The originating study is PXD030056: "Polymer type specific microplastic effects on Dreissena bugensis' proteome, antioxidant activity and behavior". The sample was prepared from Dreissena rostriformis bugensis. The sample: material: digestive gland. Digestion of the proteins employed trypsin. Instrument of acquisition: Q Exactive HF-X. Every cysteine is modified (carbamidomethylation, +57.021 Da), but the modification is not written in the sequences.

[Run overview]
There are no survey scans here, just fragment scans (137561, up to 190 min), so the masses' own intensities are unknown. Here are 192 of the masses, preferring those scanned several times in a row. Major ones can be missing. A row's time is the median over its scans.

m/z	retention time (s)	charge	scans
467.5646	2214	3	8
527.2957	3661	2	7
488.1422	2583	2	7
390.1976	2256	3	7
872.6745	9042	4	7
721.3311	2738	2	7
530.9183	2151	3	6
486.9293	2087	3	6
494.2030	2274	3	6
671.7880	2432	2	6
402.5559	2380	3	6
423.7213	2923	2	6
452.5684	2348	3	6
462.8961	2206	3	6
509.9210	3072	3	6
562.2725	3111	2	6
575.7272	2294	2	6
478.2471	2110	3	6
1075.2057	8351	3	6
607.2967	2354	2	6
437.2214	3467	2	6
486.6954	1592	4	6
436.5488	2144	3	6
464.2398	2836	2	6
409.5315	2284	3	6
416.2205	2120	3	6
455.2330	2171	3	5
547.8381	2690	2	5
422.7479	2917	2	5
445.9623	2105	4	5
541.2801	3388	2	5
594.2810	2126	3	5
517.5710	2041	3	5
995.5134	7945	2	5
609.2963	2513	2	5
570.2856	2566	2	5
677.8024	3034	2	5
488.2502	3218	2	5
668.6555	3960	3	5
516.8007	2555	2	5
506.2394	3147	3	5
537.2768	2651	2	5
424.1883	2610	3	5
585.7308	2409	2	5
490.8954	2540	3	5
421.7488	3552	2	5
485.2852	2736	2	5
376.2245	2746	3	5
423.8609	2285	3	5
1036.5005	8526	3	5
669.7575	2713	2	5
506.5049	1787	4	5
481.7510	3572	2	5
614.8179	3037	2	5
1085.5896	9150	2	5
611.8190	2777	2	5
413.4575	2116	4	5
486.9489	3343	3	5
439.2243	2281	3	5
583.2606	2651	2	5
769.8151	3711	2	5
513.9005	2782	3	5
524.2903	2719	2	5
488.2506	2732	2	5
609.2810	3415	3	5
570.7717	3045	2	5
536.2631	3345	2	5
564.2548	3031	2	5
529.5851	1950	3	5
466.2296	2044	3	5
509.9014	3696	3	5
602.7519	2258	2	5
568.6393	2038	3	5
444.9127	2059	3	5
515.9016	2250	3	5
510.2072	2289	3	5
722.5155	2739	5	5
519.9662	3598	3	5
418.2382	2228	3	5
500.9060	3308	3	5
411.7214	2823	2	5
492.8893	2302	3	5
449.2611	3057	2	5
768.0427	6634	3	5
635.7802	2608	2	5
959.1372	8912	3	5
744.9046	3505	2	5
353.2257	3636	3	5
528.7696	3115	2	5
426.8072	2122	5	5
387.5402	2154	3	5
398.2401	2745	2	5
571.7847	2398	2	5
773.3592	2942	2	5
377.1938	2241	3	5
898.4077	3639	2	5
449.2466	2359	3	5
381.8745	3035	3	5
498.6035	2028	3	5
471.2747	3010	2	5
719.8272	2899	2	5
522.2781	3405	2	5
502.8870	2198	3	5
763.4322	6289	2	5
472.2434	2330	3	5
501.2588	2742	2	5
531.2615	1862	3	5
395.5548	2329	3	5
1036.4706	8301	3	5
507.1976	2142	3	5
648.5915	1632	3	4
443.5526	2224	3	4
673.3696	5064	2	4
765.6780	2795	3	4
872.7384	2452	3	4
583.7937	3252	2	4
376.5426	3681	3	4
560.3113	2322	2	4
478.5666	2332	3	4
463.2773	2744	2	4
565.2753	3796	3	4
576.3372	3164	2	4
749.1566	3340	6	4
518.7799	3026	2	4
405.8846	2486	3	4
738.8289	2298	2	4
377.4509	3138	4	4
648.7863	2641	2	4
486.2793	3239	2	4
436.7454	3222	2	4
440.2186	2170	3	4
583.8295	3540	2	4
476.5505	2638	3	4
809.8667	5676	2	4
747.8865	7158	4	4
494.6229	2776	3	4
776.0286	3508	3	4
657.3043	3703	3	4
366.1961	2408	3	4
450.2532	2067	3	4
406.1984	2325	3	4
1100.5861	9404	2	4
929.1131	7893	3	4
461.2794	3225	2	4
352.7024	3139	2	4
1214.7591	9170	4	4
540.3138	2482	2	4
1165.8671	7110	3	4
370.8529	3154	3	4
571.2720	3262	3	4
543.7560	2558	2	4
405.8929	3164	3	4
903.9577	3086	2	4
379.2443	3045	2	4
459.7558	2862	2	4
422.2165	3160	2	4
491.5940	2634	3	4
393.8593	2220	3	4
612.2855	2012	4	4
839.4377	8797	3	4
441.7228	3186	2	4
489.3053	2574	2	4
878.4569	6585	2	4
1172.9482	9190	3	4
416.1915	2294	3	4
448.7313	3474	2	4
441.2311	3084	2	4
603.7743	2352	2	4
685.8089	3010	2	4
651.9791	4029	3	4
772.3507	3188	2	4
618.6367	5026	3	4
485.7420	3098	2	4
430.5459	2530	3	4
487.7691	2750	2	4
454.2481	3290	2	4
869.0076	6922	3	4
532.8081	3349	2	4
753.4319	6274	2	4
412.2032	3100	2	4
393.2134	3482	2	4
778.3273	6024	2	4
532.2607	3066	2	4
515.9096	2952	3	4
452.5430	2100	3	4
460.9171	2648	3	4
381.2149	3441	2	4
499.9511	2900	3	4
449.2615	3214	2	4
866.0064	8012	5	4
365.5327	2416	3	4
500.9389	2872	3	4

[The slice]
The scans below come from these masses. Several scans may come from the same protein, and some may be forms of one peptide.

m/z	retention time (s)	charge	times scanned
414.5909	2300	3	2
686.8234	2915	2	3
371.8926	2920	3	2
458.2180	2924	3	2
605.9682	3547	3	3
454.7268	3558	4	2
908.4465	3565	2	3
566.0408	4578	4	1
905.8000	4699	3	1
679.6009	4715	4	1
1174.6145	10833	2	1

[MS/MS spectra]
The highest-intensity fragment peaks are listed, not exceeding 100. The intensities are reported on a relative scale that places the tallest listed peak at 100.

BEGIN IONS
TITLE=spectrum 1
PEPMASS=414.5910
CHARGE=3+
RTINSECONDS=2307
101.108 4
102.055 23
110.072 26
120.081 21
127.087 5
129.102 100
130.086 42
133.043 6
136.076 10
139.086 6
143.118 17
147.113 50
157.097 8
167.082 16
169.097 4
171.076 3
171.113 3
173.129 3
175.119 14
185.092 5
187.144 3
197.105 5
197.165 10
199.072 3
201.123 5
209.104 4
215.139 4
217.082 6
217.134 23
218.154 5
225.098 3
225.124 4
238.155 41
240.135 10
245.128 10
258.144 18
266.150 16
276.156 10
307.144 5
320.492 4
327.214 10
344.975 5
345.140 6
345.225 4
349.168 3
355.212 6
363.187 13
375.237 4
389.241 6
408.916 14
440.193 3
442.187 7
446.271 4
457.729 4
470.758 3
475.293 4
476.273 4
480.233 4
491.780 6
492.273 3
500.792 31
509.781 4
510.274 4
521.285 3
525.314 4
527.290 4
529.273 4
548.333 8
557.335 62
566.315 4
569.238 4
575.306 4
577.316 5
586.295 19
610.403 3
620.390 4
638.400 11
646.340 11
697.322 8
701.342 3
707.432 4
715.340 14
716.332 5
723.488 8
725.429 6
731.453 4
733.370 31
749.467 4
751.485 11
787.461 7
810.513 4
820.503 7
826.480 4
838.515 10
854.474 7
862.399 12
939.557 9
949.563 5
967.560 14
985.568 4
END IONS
Leading candidate: KLGRPLTLSEK
Conf.: 99%
Source protein: Aconitate hydratase, mitochondrial (DPMN_035060, A0A9D4RML8, Dreissena polymorpha)
Fragment annotation:
101.108 a1
102.055 Imm-E
129.102 y1-18
130.086 y1-17
147.113 y1
258.144 y2-18
276.156 y2
327.214 int. LGR
363.187 y3
375.237 b7-17^2
408.916 parent-17^3
475.293 b9-17^2
476.273 y4
500.792 y9^2
548.333 b10^2
557.335 y10^2
577.316 y5
749.467 b7-17
787.461 y7

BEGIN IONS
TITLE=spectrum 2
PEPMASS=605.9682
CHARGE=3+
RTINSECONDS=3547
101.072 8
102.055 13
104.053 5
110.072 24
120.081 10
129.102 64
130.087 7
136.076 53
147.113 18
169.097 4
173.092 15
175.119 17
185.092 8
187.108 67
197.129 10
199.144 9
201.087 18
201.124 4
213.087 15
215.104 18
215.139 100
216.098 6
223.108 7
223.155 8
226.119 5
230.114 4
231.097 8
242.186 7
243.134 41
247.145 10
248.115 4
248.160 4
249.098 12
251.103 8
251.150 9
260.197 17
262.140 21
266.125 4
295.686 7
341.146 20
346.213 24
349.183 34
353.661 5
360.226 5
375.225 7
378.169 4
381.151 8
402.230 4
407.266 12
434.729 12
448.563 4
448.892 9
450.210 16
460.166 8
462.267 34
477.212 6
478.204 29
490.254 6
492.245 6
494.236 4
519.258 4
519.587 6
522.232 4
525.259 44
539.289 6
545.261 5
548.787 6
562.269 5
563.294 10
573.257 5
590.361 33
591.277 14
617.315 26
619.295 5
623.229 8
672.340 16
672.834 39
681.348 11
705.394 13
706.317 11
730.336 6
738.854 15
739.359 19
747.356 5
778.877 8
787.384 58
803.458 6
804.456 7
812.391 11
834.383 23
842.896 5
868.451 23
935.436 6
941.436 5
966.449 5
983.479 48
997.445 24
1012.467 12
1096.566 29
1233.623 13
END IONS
Leading candidate: LEPDQHIDYDKISSR
Conf.: 99%
Source protein: Aconitate hydratase, mitochondrial (DPMN_035060, A0A9D4RML8, Dreissena polymorpha)
Fragment annotation:
101.072 Imm-Q
102.055 Imm-E
110.072 Imm-H
136.076 Imm-Y
175.119 y1
185.092 int. PD-28
201.124 int. IS
213.087 int. PD
215.139 a2
223.155 int. HI-28
242.186 int. KI
243.134 b2
251.150 int. HI
266.125 int. QH
295.686 y5^2
341.146 int. PDQ
349.183 y3
381.151 int. DQH
434.729 y7^2
462.267 y4
478.204 int. PDQH
492.245 y8^2
494.236 int. DQHI
525.259 y13^3
548.787 y9^2
590.361 y5
617.315 y10^2
672.340 y11-18^2
672.834 y11-17^2
681.348 y11^2
705.394 y6
706.317 int. PDQHID
730.336 y12-17^2
738.854 y12^2
739.359 y12^2 isotope
778.877 y13-17^2
787.384 y13^2
812.391 b14-18^2
842.896 y14-18^2
868.451 y7
966.449 y8-17
983.479 y8
1096.566 y9
1233.623 y10

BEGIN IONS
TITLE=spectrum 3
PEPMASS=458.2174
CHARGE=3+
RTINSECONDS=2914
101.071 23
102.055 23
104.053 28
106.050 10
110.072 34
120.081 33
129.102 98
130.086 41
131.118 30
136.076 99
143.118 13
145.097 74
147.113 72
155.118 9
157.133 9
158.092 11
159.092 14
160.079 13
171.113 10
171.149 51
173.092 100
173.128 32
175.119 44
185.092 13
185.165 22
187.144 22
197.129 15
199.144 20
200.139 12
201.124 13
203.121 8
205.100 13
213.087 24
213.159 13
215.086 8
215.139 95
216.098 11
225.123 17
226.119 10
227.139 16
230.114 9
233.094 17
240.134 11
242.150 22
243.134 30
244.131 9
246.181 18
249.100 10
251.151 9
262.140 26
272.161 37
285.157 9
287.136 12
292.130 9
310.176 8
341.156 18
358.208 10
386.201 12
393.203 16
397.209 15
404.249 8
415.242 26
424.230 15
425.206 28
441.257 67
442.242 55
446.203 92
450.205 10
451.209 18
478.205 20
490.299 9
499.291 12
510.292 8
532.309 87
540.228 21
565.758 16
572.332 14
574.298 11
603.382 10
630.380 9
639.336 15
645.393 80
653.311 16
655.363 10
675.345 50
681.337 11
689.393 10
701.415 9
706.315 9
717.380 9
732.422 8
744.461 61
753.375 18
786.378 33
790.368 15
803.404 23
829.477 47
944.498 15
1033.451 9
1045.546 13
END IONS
Relative to scan 2, this peptide measures about 443.25 Da lighter. Shared peaks include scan 2's b2. Moved by the same mass: scan 2's y5 to 147.113 (y1 here), y6 to 262.140 (y2 here), y7 to 425.206 (y3 here), y8 to 540.228 (y4 here), y9 to 653.311 (y5 here).
Leading candidate: LEPDQHIDYDK
Conf.: 99%
Source protein: Aconitate hydratase, mitochondrial (DPMN_035060, A0A9D4RML8, Dreissena polymorpha)
Fragment annotation:
101.071 Imm-Q
102.055 Imm-E
110.072 Imm-H
129.102 y1-18
130.086 y1-17
136.076 Imm-Y
147.113 y1
215.139 a2
225.123 b2-18
243.134 b2
244.131 y2-18
262.140 y2
425.206 y3
451.209 y7-17^2
478.205 int. PDQH
540.228 y4
565.758 y9^2
653.311 y5
706.315 int. PDQHID
790.368 y6
1033.451 y8

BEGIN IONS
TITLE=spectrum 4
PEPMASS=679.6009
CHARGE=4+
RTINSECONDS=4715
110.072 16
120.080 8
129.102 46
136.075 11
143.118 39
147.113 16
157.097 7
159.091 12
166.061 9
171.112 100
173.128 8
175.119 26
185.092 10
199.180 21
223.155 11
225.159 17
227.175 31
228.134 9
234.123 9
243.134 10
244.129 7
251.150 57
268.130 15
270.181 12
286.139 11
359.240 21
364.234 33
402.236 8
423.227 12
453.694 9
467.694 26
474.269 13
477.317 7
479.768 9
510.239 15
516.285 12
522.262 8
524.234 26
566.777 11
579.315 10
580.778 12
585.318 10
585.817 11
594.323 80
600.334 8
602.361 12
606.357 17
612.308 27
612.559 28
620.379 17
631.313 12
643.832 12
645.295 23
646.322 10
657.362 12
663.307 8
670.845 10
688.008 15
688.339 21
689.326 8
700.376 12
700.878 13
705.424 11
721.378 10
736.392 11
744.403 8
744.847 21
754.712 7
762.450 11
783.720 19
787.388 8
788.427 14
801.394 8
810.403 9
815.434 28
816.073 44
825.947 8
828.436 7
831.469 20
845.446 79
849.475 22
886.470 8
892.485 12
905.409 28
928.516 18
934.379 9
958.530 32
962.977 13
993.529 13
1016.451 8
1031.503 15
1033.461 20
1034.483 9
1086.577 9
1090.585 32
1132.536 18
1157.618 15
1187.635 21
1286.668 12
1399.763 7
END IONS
Leading candidate: VAVPSTVHCDHLIEAQLGGEKDLAR
Conf.: 99%
Source protein: Aconitate hydratase, mitochondrial (DPMN_035060, A0A9D4RML8, Dreissena polymorpha)
Fragment annotation:
110.072 Imm-H
143.118 a2
171.112 b2
175.119 y1
228.134 int. LGG
268.130 int. PST-18
270.181 b3
286.139 int. PST
359.240 y3
364.234 int. HLI
423.227 y8^2
474.269 y4
479.768 y9^2
522.262 int. PSTVH
579.315 y11^2
602.361 y5
612.308 y22^4
612.559 y22^4 isotope
643.832 y12^2
688.008 y18^3
688.339 y18^3 isotope
700.376 y13^2
700.878 y13^2 isotope
754.712 y20^3
783.720 y21^3
788.427 y7
816.073 y22^3
845.446 y8
958.530 y9
962.977 y17^2
1031.503 y18^2
1086.577 y10
1157.618 y11
1286.668 y12
1399.763 y13

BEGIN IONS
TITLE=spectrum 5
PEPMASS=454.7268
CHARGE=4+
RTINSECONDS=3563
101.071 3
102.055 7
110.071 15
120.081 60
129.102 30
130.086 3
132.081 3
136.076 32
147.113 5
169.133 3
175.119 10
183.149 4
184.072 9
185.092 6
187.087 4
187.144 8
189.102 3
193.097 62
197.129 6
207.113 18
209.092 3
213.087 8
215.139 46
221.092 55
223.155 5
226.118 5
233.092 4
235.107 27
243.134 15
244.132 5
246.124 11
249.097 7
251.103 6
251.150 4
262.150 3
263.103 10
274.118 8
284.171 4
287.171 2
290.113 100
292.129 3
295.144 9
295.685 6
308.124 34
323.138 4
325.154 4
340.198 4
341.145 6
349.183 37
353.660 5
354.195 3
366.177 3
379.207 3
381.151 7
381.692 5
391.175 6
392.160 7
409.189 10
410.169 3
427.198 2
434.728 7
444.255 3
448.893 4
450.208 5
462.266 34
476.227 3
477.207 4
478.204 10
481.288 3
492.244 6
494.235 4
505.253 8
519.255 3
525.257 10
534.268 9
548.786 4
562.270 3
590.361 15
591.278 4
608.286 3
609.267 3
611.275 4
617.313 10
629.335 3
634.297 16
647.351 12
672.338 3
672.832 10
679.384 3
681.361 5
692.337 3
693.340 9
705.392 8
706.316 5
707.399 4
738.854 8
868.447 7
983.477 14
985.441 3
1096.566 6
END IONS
Same neutral mass as scan 2, in a different charge state and at about the same time. Shared peaks include that scan's y7^2, y8, y8^2, y9, y9^2, y10^2, y12^2 and y13^3.
Leading candidate: LEPDQHIDYDKISSR
Conf.: 99%
Source protein: Aconitate hydratase, mitochondrial (DPMN_035060, A0A9D4RML8, Dreissena polymorpha)
Fragment annotation:
101.071 Imm-Q
102.055 Imm-E
110.071 Imm-H
136.076 Imm-Y
175.119 y1
215.139 a2
243.134 b2
262.150 y2
287.171 y5-17^2
295.685 y5^2
341.145 int. PDQ
349.183 y3
366.177 int. HID
379.207 int. QHI
381.151 int. DQH
434.728 y7^2
444.255 y4-18
462.266 y4
478.204 int. PDQH
492.244 y8^2
494.235 int. DQHI
525.257 y13^3
548.786 y9^2
590.361 y5
617.313 y10^2
672.338 y11-18^2
672.832 y11-17^2
705.392 y6
706.316 int. PDQHID
738.854 y12^2
868.447 y7
983.477 y8
1096.566 y9

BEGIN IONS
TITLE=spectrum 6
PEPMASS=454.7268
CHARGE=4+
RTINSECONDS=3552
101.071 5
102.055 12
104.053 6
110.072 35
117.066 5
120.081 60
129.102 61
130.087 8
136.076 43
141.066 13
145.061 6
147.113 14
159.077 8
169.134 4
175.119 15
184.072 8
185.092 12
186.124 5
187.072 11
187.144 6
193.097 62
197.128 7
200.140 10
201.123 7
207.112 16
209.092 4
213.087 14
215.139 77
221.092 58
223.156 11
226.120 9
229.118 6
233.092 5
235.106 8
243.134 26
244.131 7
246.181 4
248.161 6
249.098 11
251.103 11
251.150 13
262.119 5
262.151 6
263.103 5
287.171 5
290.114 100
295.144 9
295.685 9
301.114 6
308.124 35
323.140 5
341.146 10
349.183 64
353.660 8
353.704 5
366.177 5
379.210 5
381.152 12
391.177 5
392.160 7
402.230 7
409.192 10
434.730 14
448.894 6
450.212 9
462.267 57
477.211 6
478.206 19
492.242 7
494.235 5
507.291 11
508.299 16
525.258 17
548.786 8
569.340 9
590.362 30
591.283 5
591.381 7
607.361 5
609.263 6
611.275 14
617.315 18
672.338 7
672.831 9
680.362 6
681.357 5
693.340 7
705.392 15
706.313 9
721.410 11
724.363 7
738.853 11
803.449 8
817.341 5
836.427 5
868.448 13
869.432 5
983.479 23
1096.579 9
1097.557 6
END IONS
The same precursor as scan 5 and at about the same time. The peaks in common include scan 5's y7, y7^2, y8, y8^2, y9^2, y10^2, y12^2 and y13^3.
Leading candidate: LEPDQHIDYDKISSR
Conf.: 99%
Source protein: Aconitate hydratase, mitochondrial (DPMN_035060, A0A9D4RML8, Dreissena polymorpha)
Fragment annotation:
101.071 Imm-Q
102.055 Imm-E
110.072 Imm-H
136.076 Imm-Y
175.119 y1
215.139 a2
243.134 b2
262.151 y2
287.171 y5-17^2
295.685 y5^2
341.146 int. PDQ
349.183 y3
366.177 int. HID
379.210 int. QHI
381.152 int. DQH
434.730 y7^2
462.267 y4
478.206 int. PDQH
492.242 y8^2
494.235 int. DQHI
525.258 y13^3
548.786 y9^2
590.362 y5
617.315 y10^2
672.338 y11-18^2
672.831 y11-17^2
705.392 y6
706.313 int. PDQHID
738.853 y12^2
868.448 y7
983.479 y8

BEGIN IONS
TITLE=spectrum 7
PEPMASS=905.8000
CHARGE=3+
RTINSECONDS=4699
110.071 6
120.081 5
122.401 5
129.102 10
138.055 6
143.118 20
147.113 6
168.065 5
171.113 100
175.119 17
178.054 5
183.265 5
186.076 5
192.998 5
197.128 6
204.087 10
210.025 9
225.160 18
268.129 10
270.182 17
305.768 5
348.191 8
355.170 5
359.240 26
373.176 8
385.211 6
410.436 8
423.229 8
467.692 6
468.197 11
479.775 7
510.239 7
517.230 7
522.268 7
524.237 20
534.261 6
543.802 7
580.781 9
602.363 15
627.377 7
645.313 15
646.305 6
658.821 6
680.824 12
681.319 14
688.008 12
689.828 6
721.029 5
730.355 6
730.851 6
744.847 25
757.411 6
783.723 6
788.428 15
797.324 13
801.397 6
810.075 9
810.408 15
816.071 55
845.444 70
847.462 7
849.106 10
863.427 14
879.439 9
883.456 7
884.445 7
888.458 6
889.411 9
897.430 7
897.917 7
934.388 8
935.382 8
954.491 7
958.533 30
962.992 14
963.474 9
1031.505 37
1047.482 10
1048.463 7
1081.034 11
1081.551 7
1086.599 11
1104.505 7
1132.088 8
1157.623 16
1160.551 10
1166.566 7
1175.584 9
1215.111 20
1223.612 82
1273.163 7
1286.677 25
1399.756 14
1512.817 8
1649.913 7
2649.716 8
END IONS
Same neutral mass as scan 4, at another charge and at about the same time. Recurring here: scan 4's y9, y9^2, y10, y11, y12, y13, y17^2 and y18^2.
Leading candidate: VAVPSTVHCDHLIEAQLGGEKDLAR
Conf.: 99%
Source protein: Aconitate hydratase, mitochondrial (DPMN_035060, A0A9D4RML8, Dreissena polymorpha)
Fragment annotation:
110.071 Imm-H
143.118 a2
171.113 b2
175.119 y1
197.128 int. VP
270.182 b3
359.240 y3
373.176 int. EKD
385.211 int. VPST
423.229 y8^2
479.775 y9^2
522.268 int. PSTVH
543.802 y10^2
602.363 y5
658.821 b12^2
788.428 y7
845.444 y8
849.106 y23^3
879.439 b16^2
958.533 y9
962.992 y17^2
1031.505 y18^2
1081.034 y19^2
1086.599 y10
1157.623 y11
1166.566 y21-17^2
1215.111 y22-17^2
1223.612 y22^2
1273.163 y23^2
1286.677 y12
1399.756 y13
1512.817 y14
1649.913 y15

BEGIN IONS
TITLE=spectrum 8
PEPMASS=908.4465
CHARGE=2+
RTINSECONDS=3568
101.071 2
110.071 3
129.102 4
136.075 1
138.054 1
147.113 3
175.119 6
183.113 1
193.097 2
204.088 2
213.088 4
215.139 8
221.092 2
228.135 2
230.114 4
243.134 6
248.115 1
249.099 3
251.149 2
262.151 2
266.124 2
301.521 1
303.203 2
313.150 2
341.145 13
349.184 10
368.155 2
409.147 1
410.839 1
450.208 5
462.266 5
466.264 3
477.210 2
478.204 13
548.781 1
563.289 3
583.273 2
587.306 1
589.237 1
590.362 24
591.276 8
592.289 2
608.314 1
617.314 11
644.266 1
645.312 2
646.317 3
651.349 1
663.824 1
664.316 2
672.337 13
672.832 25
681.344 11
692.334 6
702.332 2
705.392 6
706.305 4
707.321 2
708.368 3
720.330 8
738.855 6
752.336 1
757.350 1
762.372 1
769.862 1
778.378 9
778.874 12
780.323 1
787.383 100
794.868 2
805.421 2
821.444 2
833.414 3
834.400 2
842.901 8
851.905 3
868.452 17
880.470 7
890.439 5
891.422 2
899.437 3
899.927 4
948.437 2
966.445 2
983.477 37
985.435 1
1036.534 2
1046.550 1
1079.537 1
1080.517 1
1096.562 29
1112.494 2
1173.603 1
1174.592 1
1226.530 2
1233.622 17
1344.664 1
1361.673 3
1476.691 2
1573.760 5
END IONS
The same neutral mass as scan 5, in a different charge state and at about the same time. The peaks in common include that scan's y5, y6, y7, y8, y9, y9^2, y10^2 and y12^2.
Leading candidate: LEPDQHIDYDKISSR
Conf.: 99%
Source protein: Aconitate hydratase, mitochondrial (DPMN_035060, A0A9D4RML8, Dreissena polymorpha)
Fragment annotation:
101.071 Imm-Q
110.071 Imm-H
136.075 Imm-Y
175.119 y1
213.088 int. PD
215.139 a2
243.134 b2
251.149 int. HI
262.151 y2
266.124 int. QH
341.145 int. PDQ
349.184 y3
462.266 y4
478.204 int. PDQH
548.781 y9^2
583.273 b5
590.362 y5
608.314 y10-18^2
617.314 y10^2
672.337 y11-18^2
672.832 y11-17^2
681.344 y11^2
692.334 a6
705.392 y6
720.330 b6
738.855 y12^2
778.378 y13-18^2
778.874 y13-17^2
787.383 y13^2
805.421 a7
833.414 b7
842.901 y14-18^2
851.905 y14^2
868.452 y7
899.437 parent-18^2
899.927 parent-17^2
948.437 b8
966.445 y8-17
983.477 y8
1079.537 y9-17
1096.562 y9
1226.530 b10
1233.622 y10
1344.664 y11-17
1361.673 y11
1573.760 y13

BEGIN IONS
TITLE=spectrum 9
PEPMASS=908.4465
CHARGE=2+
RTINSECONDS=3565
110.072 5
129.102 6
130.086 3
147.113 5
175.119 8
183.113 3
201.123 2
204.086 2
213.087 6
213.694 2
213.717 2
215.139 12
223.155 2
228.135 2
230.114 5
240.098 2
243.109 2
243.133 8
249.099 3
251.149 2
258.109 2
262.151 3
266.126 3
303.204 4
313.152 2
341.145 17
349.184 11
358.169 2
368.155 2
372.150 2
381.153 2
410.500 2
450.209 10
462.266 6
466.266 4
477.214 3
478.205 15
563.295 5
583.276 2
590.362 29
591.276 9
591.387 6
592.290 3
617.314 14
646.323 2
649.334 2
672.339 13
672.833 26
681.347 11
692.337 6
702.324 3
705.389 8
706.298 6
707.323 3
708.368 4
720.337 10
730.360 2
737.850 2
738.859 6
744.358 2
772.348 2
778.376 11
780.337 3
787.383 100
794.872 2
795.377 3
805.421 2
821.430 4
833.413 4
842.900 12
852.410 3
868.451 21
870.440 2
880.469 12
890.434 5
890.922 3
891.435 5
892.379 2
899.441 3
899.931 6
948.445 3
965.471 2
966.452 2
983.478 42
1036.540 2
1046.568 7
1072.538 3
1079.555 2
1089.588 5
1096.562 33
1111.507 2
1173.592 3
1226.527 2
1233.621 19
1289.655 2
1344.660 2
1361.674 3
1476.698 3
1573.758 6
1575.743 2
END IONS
Same precursor as scan 8 and at about the same time. Recurring here: that scan's y9, y10, y10^2, y11, y11^2, y12^2, y13 and y13^2.
Leading candidate: LEPDQHIDYDKISSR
Conf.: 99%
Source protein: Aconitate hydratase, mitochondrial (DPMN_035060, A0A9D4RML8, Dreissena polymorpha)
Fragment annotation:
110.072 Imm-H
175.119 y1
183.113 int. IS-18
201.123 int. IS
213.087 int. PD
215.139 a2
223.155 int. HI-28
243.133 b2
251.149 int. HI
262.151 y2
266.126 int. QH
341.145 int. PDQ
349.184 y3
381.153 int. DQH
462.266 y4
478.205 int. PDQH
583.276 b5
590.362 y5
617.314 y10^2
672.339 y11-18^2
672.833 y11-17^2
681.347 y11^2
692.337 a6
702.324 b6-18
705.389 y6
720.337 b6
738.859 y12^2
778.376 y13-18^2
787.383 y13^2
805.421 a7
833.413 b7
842.900 y14-18^2
868.451 y7
899.441 parent-18^2
899.931 parent-17^2
948.445 b8
965.471 y8-18
966.452 y8-17
983.478 y8
1096.562 y9
1111.507 b9
1226.527 b10
1233.621 y10
1344.660 y11-17
1361.674 y11
1476.698 y12
1573.758 y13

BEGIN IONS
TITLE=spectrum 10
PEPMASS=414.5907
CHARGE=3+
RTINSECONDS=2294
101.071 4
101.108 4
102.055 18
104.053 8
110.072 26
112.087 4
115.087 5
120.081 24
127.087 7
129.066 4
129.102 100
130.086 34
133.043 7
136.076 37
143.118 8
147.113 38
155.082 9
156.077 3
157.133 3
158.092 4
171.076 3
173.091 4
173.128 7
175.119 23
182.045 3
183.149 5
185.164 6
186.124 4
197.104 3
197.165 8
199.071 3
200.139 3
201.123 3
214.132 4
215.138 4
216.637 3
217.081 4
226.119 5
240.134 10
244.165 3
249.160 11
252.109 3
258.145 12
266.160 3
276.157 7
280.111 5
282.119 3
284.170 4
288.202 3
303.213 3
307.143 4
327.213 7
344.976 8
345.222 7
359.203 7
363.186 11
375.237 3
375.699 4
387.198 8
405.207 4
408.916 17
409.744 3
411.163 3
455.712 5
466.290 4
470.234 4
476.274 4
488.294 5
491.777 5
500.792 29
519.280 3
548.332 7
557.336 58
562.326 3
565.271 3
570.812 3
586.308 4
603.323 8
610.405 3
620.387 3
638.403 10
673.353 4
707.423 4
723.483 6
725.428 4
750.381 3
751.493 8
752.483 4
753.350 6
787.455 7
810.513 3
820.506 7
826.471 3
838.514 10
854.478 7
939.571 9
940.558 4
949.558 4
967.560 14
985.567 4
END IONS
Same precursor as scan 1 and at about the same time. Shared peaks include that scan's b10^2, y1, y2, y3, y4, y7, y9^2 and y10^2.
Leading candidate: KLGRPLTLSEK
Conf.: 99%
Source protein: Aconitate hydratase, mitochondrial (DPMN_035060, A0A9D4RML8, Dreissena polymorpha)
Fragment annotation:
101.108 a1
102.055 Imm-E
112.087 Imm-R-17
129.102 y1-18
130.086 y1-17
147.113 y1
173.091 y3-18^2
258.145 y2-18
276.157 y2
327.213 int. LGR
363.186 y3
375.237 b7-17^2
408.916 parent-17^3
476.274 y4
500.792 y9^2
548.332 b10^2
557.336 y10^2
787.455 y7

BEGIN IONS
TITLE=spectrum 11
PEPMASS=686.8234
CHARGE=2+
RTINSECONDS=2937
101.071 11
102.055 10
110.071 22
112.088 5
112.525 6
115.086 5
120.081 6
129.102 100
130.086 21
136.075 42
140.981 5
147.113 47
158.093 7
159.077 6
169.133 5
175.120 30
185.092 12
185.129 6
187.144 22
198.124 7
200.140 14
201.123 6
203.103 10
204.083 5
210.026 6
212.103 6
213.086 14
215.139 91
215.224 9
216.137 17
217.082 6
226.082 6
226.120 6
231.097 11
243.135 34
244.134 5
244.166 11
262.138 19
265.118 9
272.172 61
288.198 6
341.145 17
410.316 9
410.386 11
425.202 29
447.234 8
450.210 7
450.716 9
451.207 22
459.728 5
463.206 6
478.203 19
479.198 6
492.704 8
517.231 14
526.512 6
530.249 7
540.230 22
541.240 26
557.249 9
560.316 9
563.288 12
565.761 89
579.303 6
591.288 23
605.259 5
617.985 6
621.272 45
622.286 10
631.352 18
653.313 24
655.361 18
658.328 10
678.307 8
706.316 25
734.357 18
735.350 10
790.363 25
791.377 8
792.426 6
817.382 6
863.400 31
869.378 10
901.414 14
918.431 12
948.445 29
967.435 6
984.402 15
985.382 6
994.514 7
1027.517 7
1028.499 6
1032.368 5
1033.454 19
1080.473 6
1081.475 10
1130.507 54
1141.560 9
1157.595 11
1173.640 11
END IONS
Same neutral mass as scan 3, in a different charge state and at about the same time. Recurring here: scan 3's y1, y2, y3, y4, y5, y6, y8 and y9^2.
Leading candidate: LEPDQHIDYDK
Conf.: 99%
Source protein: Aconitate hydratase, mitochondrial (DPMN_035060, A0A9D4RML8, Dreissena polymorpha)
Fragment annotation:
101.071 Imm-Q
102.055 Imm-E
110.071 Imm-H
129.102 y1-18
130.086 y1-17
136.075 Imm-Y
147.113 y1
185.092 int. PD-28
213.086 int. PD
215.139 a2
243.135 b2
262.138 y2
341.145 int. PDQ
425.202 y3
450.716 y7-18^2
451.207 y7-17^2
459.728 y7^2
478.203 int. PDQH
517.231 y8^2
540.230 y4
557.249 y9-17^2
565.761 y9^2
591.288 int. PDQHI
605.259 b10-17^2
621.272 y10-18^2
653.313 y5
678.307 parent-17^2
706.316 int. PDQHID
790.363 y6
901.414 y7-17
918.431 y7
948.445 b8
1033.454 y8
1130.507 y9

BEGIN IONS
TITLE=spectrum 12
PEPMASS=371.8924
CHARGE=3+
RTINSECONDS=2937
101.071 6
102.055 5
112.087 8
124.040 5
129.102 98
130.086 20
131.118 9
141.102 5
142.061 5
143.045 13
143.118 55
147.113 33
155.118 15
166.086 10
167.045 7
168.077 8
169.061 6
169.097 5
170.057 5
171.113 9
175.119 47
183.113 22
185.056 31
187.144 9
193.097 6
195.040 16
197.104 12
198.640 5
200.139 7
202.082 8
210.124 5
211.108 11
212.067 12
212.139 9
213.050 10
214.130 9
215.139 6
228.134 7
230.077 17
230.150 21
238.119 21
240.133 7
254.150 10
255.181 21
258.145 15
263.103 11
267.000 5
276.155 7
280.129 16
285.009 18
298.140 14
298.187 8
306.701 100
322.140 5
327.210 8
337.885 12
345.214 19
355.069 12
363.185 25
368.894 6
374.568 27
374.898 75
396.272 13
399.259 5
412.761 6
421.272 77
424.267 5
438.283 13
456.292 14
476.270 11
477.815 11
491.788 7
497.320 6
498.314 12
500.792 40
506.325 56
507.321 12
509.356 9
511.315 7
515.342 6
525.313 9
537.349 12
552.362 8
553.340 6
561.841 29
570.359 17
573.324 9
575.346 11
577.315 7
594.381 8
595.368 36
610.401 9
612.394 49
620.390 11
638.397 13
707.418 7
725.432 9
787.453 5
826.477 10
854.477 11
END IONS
Relative to scan 10, this peptide measures about 128.09 Da lighter. Recurring here: that scan's y1, y2, y3, y4, y7 and y9^2.
Leading candidate: LGRPLTLSEK
Conf.: 99%
Source protein: Aconitate hydratase, mitochondrial (DPMN_035060, A0A9D4RML8, Dreissena polymorpha)
Fragment annotation:
102.055 Imm-E
112.087 Imm-R-17
129.102 y1-18
130.086 y1-17
143.118 a2
147.113 y1
171.113 b2
258.145 y2-18
276.155 y2
327.210 b3
363.185 y3
396.272 a4
424.267 b4
476.270 y4
491.788 y9-18^2
500.792 y9^2
509.356 a5
537.349 b5
577.315 y5
610.401 a6
620.390 b6-18
638.397 b6
787.453 y7

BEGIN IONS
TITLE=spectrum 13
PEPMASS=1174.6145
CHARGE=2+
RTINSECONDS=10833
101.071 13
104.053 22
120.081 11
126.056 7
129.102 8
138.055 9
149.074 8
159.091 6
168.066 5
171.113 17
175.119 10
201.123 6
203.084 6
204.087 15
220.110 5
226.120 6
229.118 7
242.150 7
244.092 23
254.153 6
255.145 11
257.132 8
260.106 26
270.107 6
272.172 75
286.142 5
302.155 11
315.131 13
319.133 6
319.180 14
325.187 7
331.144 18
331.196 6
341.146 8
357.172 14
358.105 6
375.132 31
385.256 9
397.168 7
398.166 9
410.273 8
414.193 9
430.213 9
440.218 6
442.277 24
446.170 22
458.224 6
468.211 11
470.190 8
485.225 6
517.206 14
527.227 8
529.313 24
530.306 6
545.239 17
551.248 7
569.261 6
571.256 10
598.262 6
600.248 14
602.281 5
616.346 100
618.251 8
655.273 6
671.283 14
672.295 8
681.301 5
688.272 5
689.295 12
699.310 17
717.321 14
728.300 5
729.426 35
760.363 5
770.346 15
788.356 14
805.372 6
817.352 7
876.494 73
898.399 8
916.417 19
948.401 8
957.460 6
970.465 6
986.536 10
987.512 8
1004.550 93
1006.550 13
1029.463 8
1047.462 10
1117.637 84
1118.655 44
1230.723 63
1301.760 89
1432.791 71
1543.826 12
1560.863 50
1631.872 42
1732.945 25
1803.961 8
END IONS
Leading candidate: VAMQDATAQMALLQFISSGLPR
Conf.: 99%
Source protein: Aconitate hydratase, mitochondrial (DPMN_035060, A0A9D4RML8, Dreissena polymorpha)
Fragment annotation:
101.071 Imm-Q
104.053 Imm-M
120.081 Imm-F
171.113 b2
175.119 y1
201.123 int. IS
203.084 int. AM
242.150 int. LQ
244.092 int. QD
255.145 y2-17
260.106 int. MQ
272.172 y2
302.155 b3
315.131 int. QDA
331.144 int. AMQ
375.132 int. MQD
385.256 y3
430.213 b4
442.277 y4
446.170 int. AMQD
527.227 b5-18
529.313 y5
545.239 b5
598.262 b6-18
616.346 y6
699.310 b7-18
717.321 b7
729.426 y7
760.363 a8
770.346 b8-18
788.356 b8
876.494 y8
898.399 b9-18
916.417 b9
986.536 y9-18
1004.550 y9
1047.462 b10
1117.637 y10
1230.723 y11
1301.760 y12
1432.791 y13
1543.826 y14-17
1560.863 y14
1732.945 y16
1803.961 y17

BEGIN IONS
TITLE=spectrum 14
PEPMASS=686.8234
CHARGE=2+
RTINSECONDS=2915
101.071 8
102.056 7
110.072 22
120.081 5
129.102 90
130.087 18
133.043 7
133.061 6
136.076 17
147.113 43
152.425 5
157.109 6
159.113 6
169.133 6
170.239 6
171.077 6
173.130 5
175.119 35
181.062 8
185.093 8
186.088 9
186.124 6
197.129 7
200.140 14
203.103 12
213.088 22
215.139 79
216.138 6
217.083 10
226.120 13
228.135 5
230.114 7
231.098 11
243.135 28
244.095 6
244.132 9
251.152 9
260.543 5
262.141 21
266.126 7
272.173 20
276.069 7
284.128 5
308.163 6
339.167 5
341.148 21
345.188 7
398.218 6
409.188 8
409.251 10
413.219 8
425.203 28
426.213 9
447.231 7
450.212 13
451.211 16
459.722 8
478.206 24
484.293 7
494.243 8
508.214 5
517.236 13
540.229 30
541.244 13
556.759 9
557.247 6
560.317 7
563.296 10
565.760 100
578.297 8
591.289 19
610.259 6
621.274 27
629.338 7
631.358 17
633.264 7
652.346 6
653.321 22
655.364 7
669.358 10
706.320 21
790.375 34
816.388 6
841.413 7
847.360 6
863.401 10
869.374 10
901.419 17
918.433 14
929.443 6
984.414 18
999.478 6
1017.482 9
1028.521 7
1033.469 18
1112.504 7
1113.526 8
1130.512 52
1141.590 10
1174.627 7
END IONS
The same precursor as scan 11 and at about the same time. Shared peaks include scan 11's y5, y6, y7, y7^2, y8, y8^2, y9 and y9^2.
Leading candidate: LEPDQHIDYDK
Conf.: 99%
Source protein: Aconitate hydratase, mitochondrial (DPMN_035060, A0A9D4RML8, Dreissena polymorpha)
Fragment annotation:
101.071 Imm-Q
102.056 Imm-E
110.072 Imm-H
129.102 y1-18
130.087 y1-17
136.076 Imm-Y
147.113 y1
185.093 int. PD-28
213.088 int. PD
215.139 a2
243.135 b2
244.095 int. DQ
244.132 y2-18
251.152 int. HI
262.141 y2
266.126 int. QH
341.148 int. PDQ
425.203 y3
451.211 y7-17^2
459.722 y7^2
478.206 int. PDQH
517.236 y8^2
540.229 y4
556.759 y9-18^2
557.247 y9-17^2
565.760 y9^2
591.289 int. PDQHI
621.274 y10-18^2
653.321 y5
706.320 int. PDQHID
790.375 y6
816.388 b7-17
901.419 y7-17
918.433 y7
1033.469 y8
1112.504 y9-18
1130.512 y9

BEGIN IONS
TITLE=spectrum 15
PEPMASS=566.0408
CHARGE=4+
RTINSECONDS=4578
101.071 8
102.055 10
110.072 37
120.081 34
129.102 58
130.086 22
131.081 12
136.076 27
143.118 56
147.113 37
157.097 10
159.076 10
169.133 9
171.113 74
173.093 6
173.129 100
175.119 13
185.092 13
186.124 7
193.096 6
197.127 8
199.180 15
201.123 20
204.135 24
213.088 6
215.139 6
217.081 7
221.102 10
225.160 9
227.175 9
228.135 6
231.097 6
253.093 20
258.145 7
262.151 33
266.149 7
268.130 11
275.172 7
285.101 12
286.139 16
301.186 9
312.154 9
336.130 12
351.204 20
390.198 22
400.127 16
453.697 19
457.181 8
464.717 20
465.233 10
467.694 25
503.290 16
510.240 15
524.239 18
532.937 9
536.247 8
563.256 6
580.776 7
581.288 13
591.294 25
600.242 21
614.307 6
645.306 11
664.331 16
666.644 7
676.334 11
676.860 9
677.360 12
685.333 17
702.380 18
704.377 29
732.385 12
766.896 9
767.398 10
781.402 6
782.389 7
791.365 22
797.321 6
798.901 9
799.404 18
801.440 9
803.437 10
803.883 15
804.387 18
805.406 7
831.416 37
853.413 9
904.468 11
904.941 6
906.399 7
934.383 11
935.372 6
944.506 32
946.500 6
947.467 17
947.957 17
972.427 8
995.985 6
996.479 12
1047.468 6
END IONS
Leading candidate: VAVPSTVHCDHLIEAQLGGEK selected as M+1
Conf.: 99%
Source protein: Aconitate hydratase, mitochondrial (DPMN_035060, A0A9D4RML8, Dreissena polymorpha)
Fragment annotation:
101.071 Imm-Q
102.055 Imm-E
110.072 Imm-H
129.102 y1-18
130.086 y1-17
143.118 a2
147.113 y1
171.113 b2
228.135 int. LGG
258.145 y2-18
268.130 int. PST-18
286.139 int. PST
390.198 y4
503.290 y5
614.307 y6-17
664.331 y18^3
702.380 y7
803.883 y14^2
804.387 y14^2 isotope
831.416 y8
853.413 y15^2
944.506 y9
947.467 y17^2
995.985 y18^2
996.479 y18^2 isotope

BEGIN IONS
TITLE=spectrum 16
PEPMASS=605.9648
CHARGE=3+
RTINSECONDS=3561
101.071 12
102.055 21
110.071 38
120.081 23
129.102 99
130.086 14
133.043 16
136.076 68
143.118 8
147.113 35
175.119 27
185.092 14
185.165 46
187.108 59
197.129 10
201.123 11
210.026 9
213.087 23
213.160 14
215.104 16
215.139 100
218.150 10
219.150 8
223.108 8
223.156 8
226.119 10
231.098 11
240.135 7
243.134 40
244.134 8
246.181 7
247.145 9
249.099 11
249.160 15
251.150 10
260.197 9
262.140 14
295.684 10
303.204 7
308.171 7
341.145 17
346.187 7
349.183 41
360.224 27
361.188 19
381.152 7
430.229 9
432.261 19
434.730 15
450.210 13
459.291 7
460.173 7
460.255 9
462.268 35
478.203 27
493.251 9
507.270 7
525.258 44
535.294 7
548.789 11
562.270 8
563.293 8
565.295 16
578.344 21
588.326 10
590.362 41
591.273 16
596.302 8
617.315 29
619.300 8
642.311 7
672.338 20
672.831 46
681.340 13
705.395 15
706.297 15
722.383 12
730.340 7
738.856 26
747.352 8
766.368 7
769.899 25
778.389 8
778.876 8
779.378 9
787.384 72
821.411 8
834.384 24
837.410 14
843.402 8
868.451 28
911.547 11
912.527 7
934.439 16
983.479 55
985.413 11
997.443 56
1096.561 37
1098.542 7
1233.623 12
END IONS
Same neutral mass as scan 5, at another charge and at about the same time. Shared peaks include scan 5's y7, y7^2, y8, y9, y9^2, y10^2, y12^2 and y13^3.
Leading candidate: LEPDQHIDYDKISSR
Conf.: 99%
Source protein: Aconitate hydratase, mitochondrial (DPMN_035060, A0A9D4RML8, Dreissena polymorpha)
Fragment annotation:
101.071 Imm-Q
102.055 Imm-E
110.071 Imm-H
136.076 Imm-Y
175.119 y1
185.092 int. PD-28
201.123 int. IS
213.087 int. PD
215.139 a2
223.156 int. HI-28
243.134 b2
251.150 int. HI
295.684 y5^2
341.145 int. PDQ
349.183 y3
381.152 int. DQH
434.730 y7^2
462.268 y4
478.203 int. PDQH
525.258 y13^3
548.789 y9^2
590.362 y5
617.315 y10^2
672.338 y11-18^2
672.831 y11-17^2
681.340 y11^2
705.395 y6
730.340 y12-17^2
738.856 y12^2
778.876 y13-17^2
779.378 y13-17^2 isotope
787.384 y13^2
868.451 y7
983.479 y8
1096.561 y9
1233.623 y10

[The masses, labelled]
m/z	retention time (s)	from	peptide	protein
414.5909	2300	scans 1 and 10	KLGRPLTLSEK	Aconitate hydratase, mitochondrial (A0A9D4RML8)
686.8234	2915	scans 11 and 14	LEPDQHIDYDK	Aconitate hydratase, mitochondrial (A0A9D4RML8)
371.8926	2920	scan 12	LGRPLTLSEK	Aconitate hydratase, mitochondrial (A0A9D4RML8)
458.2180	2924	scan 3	LEPDQHIDYDK	Aconitate hydratase, mitochondrial (A0A9D4RML8)
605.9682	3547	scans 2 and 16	LEPDQHIDYDKISSR	Aconitate hydratase, mitochondrial (A0A9D4RML8)
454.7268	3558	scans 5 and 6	LEPDQHIDYDKISSR	Aconitate hydratase, mitochondrial (A0A9D4RML8)
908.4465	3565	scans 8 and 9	LEPDQHIDYDKISSR	Aconitate hydratase, mitochondrial (A0A9D4RML8)
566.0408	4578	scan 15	VAVPSTVHCDHLIEAQLGGEK selected as M+1	Aconitate hydratase, mitochondrial (A0A9D4RML8)
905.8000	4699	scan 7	VAVPSTVHCDHLIEAQLGGEKDLAR	Aconitate hydratase, mitochondrial (A0A9D4RML8)
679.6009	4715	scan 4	VAVPSTVHCDHLIEAQLGGEKDLAR	Aconitate hydratase, mitochondrial (A0A9D4RML8)
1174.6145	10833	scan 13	VAMQDATAQMALLQFISSGLPR	Aconitate hydratase, mitochondrial (A0A9D4RML8)

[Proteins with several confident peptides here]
- Scans 1, 2, 3, 4, 5, 6, 7, 8, 9, 10, 11, 12, 13, 14, 15 and 16: 7 peptides of Aconitate hydratase, mitochondrial (DPMN_035060, A0A9D4RML8, Dreissena polymorpha). These scans cover residues 64-78, 85-95 and 123-169 of its 808 residues.